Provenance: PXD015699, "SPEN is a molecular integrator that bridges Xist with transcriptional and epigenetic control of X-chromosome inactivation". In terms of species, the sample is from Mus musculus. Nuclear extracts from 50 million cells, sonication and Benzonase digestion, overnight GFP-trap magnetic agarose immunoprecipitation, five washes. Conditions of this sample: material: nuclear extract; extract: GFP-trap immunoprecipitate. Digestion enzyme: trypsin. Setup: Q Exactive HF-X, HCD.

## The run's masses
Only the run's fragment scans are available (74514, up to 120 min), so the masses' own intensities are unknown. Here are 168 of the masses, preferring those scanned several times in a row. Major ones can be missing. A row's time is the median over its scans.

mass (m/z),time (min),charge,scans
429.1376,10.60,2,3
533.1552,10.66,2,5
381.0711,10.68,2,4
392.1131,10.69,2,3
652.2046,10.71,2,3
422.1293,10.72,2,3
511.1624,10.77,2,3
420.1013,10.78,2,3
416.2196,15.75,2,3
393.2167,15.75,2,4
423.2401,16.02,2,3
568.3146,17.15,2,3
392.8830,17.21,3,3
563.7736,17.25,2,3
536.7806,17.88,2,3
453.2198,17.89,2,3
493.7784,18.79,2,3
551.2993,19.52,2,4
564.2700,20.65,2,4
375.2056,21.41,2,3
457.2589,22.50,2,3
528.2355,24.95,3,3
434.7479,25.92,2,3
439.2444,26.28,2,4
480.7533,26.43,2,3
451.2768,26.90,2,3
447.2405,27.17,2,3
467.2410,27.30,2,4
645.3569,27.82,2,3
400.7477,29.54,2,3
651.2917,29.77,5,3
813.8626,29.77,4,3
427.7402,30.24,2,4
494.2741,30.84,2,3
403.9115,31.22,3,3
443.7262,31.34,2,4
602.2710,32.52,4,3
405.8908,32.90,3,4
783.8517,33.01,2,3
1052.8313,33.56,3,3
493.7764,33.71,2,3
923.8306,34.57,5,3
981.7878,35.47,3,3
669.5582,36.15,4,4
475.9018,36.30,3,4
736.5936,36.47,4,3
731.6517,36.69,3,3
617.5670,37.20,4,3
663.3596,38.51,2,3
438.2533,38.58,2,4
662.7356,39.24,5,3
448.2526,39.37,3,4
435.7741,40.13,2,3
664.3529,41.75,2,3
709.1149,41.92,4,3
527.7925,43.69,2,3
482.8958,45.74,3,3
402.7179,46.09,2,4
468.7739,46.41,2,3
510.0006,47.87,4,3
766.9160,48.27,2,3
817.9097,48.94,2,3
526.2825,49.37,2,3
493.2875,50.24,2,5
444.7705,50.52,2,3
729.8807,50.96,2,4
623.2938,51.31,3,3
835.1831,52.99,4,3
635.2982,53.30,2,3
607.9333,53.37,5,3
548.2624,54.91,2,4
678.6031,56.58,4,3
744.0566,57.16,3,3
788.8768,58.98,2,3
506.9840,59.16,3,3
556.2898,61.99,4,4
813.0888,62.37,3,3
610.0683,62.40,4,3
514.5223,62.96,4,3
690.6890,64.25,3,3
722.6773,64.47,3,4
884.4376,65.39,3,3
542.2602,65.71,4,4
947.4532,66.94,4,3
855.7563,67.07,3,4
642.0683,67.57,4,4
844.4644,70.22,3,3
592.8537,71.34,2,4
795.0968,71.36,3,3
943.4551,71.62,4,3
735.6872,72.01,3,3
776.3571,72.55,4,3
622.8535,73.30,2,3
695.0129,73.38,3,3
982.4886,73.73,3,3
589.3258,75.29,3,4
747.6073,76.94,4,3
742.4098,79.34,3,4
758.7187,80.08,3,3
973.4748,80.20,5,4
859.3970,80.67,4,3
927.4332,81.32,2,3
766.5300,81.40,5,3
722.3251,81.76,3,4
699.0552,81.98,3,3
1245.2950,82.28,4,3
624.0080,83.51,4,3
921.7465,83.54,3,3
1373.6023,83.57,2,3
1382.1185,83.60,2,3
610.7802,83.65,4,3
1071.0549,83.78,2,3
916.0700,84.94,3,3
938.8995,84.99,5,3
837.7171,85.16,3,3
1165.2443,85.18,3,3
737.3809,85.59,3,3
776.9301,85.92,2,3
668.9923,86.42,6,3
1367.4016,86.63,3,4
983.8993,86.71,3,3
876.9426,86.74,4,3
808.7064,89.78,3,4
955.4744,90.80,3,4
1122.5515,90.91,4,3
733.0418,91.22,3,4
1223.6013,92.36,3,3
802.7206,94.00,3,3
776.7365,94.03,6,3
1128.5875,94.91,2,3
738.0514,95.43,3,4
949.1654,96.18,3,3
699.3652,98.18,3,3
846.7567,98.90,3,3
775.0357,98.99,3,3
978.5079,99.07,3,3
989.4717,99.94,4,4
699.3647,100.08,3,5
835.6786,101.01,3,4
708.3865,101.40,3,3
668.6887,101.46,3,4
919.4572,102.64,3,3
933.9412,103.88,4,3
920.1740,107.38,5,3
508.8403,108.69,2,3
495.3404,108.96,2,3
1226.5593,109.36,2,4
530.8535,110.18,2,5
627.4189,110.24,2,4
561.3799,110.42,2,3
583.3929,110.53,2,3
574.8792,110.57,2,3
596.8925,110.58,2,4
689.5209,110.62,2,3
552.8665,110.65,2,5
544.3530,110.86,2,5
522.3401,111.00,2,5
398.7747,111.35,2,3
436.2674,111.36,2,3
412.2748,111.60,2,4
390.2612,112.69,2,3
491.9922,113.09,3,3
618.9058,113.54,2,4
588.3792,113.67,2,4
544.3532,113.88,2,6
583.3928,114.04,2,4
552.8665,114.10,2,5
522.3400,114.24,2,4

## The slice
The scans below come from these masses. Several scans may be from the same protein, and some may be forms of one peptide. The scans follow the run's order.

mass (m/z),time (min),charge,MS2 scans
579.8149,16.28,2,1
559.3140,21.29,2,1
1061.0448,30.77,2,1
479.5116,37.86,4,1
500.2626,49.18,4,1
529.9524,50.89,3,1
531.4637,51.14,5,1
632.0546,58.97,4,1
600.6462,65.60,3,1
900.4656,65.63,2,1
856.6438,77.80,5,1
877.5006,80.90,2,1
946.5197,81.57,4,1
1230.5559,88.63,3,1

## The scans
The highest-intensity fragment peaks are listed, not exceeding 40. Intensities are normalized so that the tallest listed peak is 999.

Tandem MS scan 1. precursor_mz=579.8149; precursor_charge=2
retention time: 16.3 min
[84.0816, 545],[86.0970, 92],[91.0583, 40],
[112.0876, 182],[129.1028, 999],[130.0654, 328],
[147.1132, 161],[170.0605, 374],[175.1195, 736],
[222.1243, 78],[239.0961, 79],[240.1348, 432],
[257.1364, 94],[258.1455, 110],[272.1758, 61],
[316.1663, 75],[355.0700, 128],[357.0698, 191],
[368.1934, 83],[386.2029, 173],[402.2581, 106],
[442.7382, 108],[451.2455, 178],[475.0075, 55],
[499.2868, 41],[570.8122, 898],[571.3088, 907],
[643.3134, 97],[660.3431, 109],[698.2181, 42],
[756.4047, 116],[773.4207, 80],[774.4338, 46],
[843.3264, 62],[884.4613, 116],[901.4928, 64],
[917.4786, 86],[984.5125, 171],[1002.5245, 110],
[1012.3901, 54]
Assigned peaks:
175.1195 y1
402.2581 y3
660.3431 y5
773.4207 y6
901.4928 y7
451.2455 y7++
258.1455 b2
386.2029 b3
499.2868 b4
984.5125 b8
643.3134 y5-NH3
756.4047 y6-NH3
884.4613 y7-NH3
442.7382 y7-NH3++
240.1348 b2-H2O
368.1934 b3-H2O
570.8122 precursor-H2O++
571.3088 precursor-NH3++
84.0816 imm(K-NH3)
86.0970 imm(L/I)
112.0876 imm(R-NH3)
Possible sequences:
* EKQLEEARR | 98%
Protein: Cell division cycle 5-like protein (Cdc5l, Q6A068)

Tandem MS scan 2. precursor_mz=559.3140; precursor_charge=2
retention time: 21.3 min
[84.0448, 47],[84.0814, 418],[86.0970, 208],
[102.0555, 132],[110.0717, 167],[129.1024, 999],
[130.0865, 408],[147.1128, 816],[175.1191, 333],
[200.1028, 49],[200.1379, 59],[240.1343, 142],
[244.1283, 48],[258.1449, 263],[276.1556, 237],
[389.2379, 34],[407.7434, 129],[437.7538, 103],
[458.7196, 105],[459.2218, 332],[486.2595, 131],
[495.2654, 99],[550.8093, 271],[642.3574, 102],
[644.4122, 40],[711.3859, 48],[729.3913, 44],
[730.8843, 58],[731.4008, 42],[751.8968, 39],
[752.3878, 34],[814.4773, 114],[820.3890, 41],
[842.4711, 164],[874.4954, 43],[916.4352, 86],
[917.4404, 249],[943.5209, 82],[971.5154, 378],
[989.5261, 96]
Assigned peaks:
147.1128 y1
276.1556 y2
389.2379 y3
874.4954 y7
437.7538 y7++
989.5261 y8
495.2654 y8++
244.1283 b2
642.3574 b5
729.3913 b6
842.4711 b7
971.5154 b8
486.2595 b8++
129.1024 y1-H2O
130.0865 y1-NH3
258.1449 y2-H2O
711.3859 b6-H2O
814.4773 a7
943.5209 a8
84.0448 imm(E-H2O)
84.0814 imm(K-NH3)
86.0970 imm(L/I)
102.0555 imm(E)
Possible sequences:
* KDRIESLEK | 99%
Protein: Cell division cycle 5-like protein (Cdc5l, Q6A068)

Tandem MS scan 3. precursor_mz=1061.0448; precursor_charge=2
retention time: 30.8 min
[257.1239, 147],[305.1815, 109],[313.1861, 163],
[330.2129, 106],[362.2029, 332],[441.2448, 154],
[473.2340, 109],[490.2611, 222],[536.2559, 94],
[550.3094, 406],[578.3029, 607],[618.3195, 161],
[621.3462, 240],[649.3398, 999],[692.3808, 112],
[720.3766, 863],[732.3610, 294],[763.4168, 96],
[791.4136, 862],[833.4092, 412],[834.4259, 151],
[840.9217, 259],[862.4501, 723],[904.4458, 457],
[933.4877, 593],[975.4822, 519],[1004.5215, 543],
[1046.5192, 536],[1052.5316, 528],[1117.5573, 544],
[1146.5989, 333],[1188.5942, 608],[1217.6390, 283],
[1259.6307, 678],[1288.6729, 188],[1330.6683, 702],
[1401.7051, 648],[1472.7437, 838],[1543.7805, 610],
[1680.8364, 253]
Assigned peaks:
305.1815 y3
362.2029 y4
490.2611 y5
618.3195 y6
732.3610 y7
833.4092 y8
904.4458 y9
975.4822 y10
1046.5192 y11
1117.5573 y12
1188.5942 y13
1259.6307 y14
1330.6683 y15
1401.7051 y16
1472.7437 y17
1543.7805 y18
1680.8364 y19
840.9217 y19++
313.1861 b3
441.2448 b4
578.3029 b5
649.3398 b6
720.3766 b7
791.4136 b8
862.4501 b9
933.4877 b10
1004.5215 b11
1146.5989 b13
1217.6390 b14
1288.6729 b15
473.2340 y5-NH3
550.3094 a5
621.3462 a6
692.3808 a7
763.4168 a8
1052.5316 precursor-NH3++
257.1239 internal QQ
Possible sequences:
* LAQQHAAAAAAAAAATNQQGSAK | 99%
Protein: F-box-like/WD repeat-containing protein TBL1XR1 (Tbl1xr1, Q8BHJ5)

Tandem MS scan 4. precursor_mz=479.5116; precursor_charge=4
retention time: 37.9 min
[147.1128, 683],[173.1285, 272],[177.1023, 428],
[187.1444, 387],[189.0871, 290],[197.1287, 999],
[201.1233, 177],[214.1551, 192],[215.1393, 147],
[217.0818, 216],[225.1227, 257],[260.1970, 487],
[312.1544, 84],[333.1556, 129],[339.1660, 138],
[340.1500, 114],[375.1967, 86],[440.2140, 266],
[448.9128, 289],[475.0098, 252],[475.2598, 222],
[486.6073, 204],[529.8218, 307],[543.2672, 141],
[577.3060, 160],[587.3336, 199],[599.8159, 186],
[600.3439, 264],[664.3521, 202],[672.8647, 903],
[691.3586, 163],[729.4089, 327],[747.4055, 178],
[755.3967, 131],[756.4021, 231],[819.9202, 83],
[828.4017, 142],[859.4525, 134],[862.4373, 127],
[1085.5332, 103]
Assigned peaks:
147.1128 y1
260.1970 y2
529.8218 y9++
587.3336 y10++
672.8647 y12++
448.9128 y12+++
729.4089 y13++
486.6073 y13+++
599.8159 b11++
664.3521 y12-NH3++
225.1227 b2-NH3
339.1660 b3-H2O
340.1500 b3-NH3
440.2140 b4-H2O
214.1551 a2
475.0098 precursor-H2O++++
475.2598 precursor-NH3++++
187.1444 internal TL-CO
189.0871 internal DT-CO
197.1287 internal TL-H2O
215.1393 internal TL
217.0818 internal DT
Possible sequences:
* QLDTLGNDKGRLQSELK | 90%

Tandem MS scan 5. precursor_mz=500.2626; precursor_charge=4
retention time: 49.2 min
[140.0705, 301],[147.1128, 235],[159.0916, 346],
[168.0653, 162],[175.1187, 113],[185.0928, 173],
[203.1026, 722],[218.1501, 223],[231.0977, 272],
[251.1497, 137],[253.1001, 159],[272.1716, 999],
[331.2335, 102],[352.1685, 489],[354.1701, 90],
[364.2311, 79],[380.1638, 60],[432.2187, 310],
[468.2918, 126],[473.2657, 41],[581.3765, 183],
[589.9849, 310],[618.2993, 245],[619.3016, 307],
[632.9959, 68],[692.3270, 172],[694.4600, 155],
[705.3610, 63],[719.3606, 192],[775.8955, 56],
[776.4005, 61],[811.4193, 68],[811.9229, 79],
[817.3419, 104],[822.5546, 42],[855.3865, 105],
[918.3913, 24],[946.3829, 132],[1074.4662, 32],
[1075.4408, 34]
Assigned peaks:
147.1128 y1
218.1501 y2
331.2335 y3
468.2918 y4
581.3765 y5
694.4600 y6
822.5546 y7
589.9849 y14+++
632.9959 y15+++
231.0977 b2
918.3913 b7
203.1026 a2
364.2311 internal LLH
159.0916 imm(W)
Possible sequences:
* TEWSREEEEKLLHLAK | 99%
Protein: Cell division cycle 5-like protein (Cdc5l, Q6A068)

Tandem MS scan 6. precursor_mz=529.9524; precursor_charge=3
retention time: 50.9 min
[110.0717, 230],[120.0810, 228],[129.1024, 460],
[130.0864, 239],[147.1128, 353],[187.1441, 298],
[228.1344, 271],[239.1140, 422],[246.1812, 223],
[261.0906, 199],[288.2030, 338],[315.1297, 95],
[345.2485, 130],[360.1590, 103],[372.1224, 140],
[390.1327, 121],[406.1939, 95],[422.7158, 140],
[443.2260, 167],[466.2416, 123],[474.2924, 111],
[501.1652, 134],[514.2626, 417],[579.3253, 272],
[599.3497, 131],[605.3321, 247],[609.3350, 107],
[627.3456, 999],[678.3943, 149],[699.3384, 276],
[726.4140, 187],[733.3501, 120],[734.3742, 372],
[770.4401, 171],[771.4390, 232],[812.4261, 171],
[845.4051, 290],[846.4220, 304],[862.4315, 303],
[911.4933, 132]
Assigned peaks:
147.1128 y1
246.1812 y2
345.2485 y3
474.2924 y4
605.3321 y5
734.3742 y6
862.4315 y7
443.2260 b4
514.2626 b5
627.3456 b6
726.4140 b7
129.1024 y1-H2O
130.0864 y1-NH3
845.4051 y7-NH3
422.7158 y7-H2O++
609.3350 b6-H2O
599.3497 a6
228.1344 internal VQ
261.0906 internal EM
315.1297 internal AQD
360.1590 internal MEV
372.1224 internal EME-H2O
390.1327 internal EME
Possible sequences:
* KAQDALVQEMEVVK | 99%
Protein: Cell division cycle 5-like protein (Cdc5l, Q6A068)

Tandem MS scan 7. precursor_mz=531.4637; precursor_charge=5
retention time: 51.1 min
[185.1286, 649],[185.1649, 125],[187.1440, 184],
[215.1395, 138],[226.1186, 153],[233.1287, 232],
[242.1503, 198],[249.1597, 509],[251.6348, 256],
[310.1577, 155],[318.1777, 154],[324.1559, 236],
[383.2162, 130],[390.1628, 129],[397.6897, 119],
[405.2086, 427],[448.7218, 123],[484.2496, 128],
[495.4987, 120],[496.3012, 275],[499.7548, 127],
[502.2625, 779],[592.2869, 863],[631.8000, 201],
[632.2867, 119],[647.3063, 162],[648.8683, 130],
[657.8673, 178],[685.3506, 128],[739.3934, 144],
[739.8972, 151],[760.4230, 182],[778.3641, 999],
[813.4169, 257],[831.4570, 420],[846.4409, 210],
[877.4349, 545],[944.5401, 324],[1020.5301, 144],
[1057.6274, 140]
Assigned peaks:
318.1777 y3
405.2086 y4
397.6897 y7++
502.2625 b4
251.6348 b4++
631.8000 b10++
813.4169 b13++
484.2496 b4-H2O
Possible sequences:
* KEMITMLHYDLLHHPYEPSGNK | 90%
Protein: Cell division cycle 5-like protein (Cdc5l, Q6A068)

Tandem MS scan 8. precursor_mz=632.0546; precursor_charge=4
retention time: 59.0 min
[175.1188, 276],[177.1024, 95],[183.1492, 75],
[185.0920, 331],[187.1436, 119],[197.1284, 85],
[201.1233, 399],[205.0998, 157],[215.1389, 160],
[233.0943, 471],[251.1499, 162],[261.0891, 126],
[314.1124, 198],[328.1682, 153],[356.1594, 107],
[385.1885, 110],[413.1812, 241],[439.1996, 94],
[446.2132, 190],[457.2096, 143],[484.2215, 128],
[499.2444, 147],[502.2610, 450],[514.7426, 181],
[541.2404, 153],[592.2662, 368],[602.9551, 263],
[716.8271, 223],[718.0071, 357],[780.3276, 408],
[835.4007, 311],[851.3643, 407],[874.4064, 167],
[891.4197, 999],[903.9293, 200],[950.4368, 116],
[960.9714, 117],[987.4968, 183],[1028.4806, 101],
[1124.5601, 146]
Assigned peaks:
502.2610 y5
891.4197 y8
446.2132 y8++
1028.4806 y9
514.7426 y9++
835.4007 y14++
903.9293 y15++
602.9551 y15+++
718.0071 y18+++
261.0891 b2
356.1594 b3-H2O
457.2096 b4-H2O
233.0943 a2
185.0920 internal PS
187.1436 internal IT-CO
197.1284 internal IT-H2O
215.1389 internal IT
251.1499 internal LH
Possible sequences:
* EMITMLHYDLLHHPYEPSGNK | 90%
Protein: Cell division cycle 5-like protein (Cdc5l, Q6A068)

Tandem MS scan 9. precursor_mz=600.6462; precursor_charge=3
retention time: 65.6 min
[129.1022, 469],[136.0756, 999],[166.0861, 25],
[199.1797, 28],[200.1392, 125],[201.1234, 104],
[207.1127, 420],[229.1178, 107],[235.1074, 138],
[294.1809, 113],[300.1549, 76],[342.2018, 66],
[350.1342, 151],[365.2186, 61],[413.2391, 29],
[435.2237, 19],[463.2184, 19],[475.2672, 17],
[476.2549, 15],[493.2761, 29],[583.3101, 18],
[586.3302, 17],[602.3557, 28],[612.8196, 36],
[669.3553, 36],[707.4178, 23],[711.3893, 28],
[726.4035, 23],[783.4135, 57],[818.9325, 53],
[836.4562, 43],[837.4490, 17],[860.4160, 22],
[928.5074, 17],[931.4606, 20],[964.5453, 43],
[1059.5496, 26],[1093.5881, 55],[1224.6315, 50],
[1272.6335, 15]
Assigned peaks:
166.0861 y1
294.1809 y2
365.2186 y3
493.2761 y4
836.4562 y7
964.5453 y8
1093.5881 y9
1224.6315 y10
612.8196 y10++
669.3553 y11++
783.4135 y13++
818.9325 y14++
235.1074 b2
350.1342 b3
463.2184 b4
475.2672 y4-H2O
476.2549 y4-NH3
207.1127 a2
435.2237 a4
200.1392 internal AK
201.1234 internal DL-CO
229.1178 internal DL
300.1549 internal ADL
342.2018 internal DLL
413.2391 internal ADLL
136.0756 imm(Y)
Possible sequences:
* YADLLMEKETLQAKF | 99%
Protein: Cell division cycle 5-like protein (Cdc5l, Q6A068)

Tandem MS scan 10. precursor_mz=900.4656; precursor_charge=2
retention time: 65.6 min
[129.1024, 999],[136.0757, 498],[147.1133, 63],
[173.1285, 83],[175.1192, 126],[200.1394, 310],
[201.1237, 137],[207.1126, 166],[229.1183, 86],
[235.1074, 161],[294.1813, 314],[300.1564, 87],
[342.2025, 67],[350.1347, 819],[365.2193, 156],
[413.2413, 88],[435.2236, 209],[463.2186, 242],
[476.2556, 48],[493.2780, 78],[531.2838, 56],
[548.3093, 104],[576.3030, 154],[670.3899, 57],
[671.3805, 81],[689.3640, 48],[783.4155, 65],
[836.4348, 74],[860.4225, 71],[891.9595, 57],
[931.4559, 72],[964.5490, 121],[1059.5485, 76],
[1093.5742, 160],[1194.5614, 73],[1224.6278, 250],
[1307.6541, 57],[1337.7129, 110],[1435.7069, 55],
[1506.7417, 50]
The same neutral mass as scan 9, at another charge and at about the same time. Shared peaks include that scan's b3, b4, y2, y3, y4, y8, y10 and y13++.
Assigned peaks:
294.1813 y2
365.2193 y3
493.2780 y4
964.5490 y8
1224.6278 y10
1337.7129 y11
783.4155 y13++
235.1074 b2
350.1347 b3
463.2186 b4
576.3030 b5
1194.5614 b10
1307.6541 b11
1435.7069 b12
1506.7417 b13
207.1126 a2
435.2236 a4
548.3093 a5
891.9595 precursor-NH3++
200.1394 internal AK
201.1237 internal DL-CO
229.1183 internal DL
300.1564 internal ADL
342.2025 internal DLL
413.2413 internal ADLL
136.0757 imm(Y)
Possible sequences:
* YADLLMEKETLQAKF | 99%
Protein: Cell division cycle 5-like protein (Cdc5l, Q6A068)

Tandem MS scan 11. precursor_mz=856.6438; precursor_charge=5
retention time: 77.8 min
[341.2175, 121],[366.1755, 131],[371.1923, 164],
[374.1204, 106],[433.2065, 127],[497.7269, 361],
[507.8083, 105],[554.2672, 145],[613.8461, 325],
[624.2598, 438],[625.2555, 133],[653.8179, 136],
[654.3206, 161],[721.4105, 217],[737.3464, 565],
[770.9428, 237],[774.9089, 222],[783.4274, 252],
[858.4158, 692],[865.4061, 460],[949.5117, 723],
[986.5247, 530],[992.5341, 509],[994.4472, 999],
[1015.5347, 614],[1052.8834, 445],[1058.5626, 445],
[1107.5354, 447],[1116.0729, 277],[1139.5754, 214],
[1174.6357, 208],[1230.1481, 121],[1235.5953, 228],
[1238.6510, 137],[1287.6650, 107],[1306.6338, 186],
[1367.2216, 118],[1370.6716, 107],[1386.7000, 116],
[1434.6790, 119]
Assigned peaks:
507.8083 y9++
613.8461 y11++
721.4105 y13++
770.9428 y14++
1015.5347 y27+++
366.1755 b3
624.2598 b5
737.3464 b6
865.4061 b7
433.2065 b7++
994.4472 b8
497.7269 b8++
1107.5354 b9
554.2672 b9++
1235.5953 b10
1306.6338 b11
653.8179 b11++
1434.6790 b12
341.2175 internal VQI
371.1923 internal EIQ
374.1204 internal DEE
654.3206 b11++ iso1
Possible sequences:
* LHDEEIQELQAQIQEQHVQIDVDVSKPDLTAALRDVR | 90%
Protein: Vimentin (Vim, P20152)

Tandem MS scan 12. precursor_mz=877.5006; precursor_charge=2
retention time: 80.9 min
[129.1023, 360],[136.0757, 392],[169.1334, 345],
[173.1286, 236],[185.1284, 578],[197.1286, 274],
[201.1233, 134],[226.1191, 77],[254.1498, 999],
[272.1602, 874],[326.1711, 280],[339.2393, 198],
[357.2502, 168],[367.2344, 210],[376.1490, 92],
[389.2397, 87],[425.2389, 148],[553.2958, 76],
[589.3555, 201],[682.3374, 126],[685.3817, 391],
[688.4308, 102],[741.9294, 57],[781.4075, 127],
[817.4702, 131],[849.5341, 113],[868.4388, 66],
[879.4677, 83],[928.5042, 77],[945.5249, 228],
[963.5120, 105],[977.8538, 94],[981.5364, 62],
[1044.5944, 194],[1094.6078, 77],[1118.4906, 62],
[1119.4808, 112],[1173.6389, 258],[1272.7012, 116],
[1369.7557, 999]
Assigned peaks:
389.2397 y3
589.3555 y5
688.4308 y6
817.4702 y7
945.5249 y8
1044.5944 y9
1173.6389 y10
1272.7012 y11
1369.7557 y12
685.3817 y12++
741.9294 y13++
185.1284 b2
272.1602 b3
129.1023 y1-H2O
928.5042 y8-NH3
254.1498 b3-H2O
367.2344 b4-H2O
169.1334 internal PV-CO
173.1286 internal SL-CO
197.1286 internal PV
201.1233 internal SL
326.1711 internal PVE
425.2389 internal PVEV
553.2958 internal PVEVQ
682.3374 internal PVEVQE
Possible sequences:
* IASLPVEVQEVSLLEK | 99%
Protein: Regulation of nuclear pre-mRNA domain-containing protein 1A (Rprd1a, Q8VDS4)

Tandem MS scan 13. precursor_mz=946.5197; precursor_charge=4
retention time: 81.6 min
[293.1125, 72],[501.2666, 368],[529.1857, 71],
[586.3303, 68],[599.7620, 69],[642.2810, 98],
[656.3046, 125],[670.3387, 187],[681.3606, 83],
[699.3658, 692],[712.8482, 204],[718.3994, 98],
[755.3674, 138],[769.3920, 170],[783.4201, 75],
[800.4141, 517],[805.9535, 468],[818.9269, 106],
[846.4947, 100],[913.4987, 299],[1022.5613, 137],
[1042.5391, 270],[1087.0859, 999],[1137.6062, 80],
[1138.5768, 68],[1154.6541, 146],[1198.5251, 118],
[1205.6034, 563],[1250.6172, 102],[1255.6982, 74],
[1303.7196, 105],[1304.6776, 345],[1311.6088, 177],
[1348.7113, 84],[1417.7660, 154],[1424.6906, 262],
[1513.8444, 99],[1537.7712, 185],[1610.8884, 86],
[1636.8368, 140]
Assigned peaks:
718.3994 y6
846.4947 y7
1303.7196 y11
1513.8444 y13
1610.8884 y14
805.9535 y14++
1022.5613 b18++
1087.0859 b19++
1348.7113 b24++
1137.6062 b30+++
Possible sequences:
* DLPRPSEVNETILRPLNVEPPLTDLQKSEELIK | 90%
Protein: Cell division cycle 5-like protein (Cdc5l, Q6A068)

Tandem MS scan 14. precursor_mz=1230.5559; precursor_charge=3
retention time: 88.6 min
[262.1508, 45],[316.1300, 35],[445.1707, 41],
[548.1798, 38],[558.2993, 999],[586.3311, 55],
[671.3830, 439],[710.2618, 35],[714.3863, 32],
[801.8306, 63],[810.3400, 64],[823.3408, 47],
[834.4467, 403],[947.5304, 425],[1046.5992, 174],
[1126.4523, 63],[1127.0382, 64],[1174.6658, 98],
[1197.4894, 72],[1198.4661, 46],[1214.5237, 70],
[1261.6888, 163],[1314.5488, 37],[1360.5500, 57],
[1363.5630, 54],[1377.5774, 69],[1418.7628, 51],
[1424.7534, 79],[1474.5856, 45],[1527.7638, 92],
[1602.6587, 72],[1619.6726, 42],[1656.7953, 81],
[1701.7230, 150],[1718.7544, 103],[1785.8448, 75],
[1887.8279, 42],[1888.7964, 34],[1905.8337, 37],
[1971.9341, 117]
Assigned peaks:
262.1508 y2
558.2993 y5
671.3830 y6
834.4467 y7
947.5304 y8
1046.5992 y9
1174.6658 y10
1261.6888 y11
1424.7534 y12
1527.7638 y13
1656.7953 y14
1785.8448 y15
1971.9341 y16
1377.5774 b13
1619.6726 b15
810.3400 b15++
1718.7544 b16
710.2618 b7-NH3
823.3408 b8-NH3
1126.4523 b11-NH3
1197.4894 b12-NH3
1360.5500 b13-NH3
1474.5856 b14-NH3
1602.6587 b15-NH3
801.8306 b15-NH3++
1701.7230 b16-NH3
1363.5630 b24-NH3++
316.1300 internal WE
445.1707 internal WEE
548.1798 internal WEEC
Possible sequences:
* QGMSHGELSSEAYNQVWEECYSQVLYLPAQSR | 99%
Protein: Cell division cycle 5-like protein (Cdc5l, Q6A068)

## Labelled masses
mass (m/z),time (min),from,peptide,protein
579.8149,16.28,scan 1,EKQLEEARR,Cdc5l
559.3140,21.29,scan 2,KDRIESLEK,Cdc5l
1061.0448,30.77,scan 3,LAQQHAAAAAAAAAATNQQGSAK,Tbl1xr1
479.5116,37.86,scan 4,QLDTLGNDKGRLQSELK,-
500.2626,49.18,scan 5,TEWSREEEEKLLHLAK,Cdc5l
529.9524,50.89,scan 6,KAQDALVQEMEVVK,Cdc5l
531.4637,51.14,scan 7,KEMITMLHYDLLHHPYEPSGNK,Cdc5l
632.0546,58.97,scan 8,EMITMLHYDLLHHPYEPSGNK,Cdc5l
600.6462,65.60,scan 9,YADLLMEKETLQAKF,Cdc5l
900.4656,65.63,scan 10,YADLLMEKETLQAKF,Cdc5l
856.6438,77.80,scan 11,LHDEEIQELQAQIQEQHVQIDVDVSKPDLTAALRDVR,Vim
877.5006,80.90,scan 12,IASLPVEVQEVSLLEK,Rprd1a
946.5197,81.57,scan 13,DLPRPSEVNETILRPLNVEPPLTDLQKSEELIK,Cdc5l
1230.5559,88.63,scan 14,QGMSHGELSSEAYNQVWEECYSQVLYLPAQSR,Cdc5l

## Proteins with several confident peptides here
- Scans 1, 2, 5, 6, 7, 8, 9, 10, 13 and 14: 9 peptides of Cell division cycle 5-like protein (Cdc5l, Q6A068). These scans cover residues 61-76, 173-181, 544-598, 631-676, 686-694 and 788-802 of its 802 residues.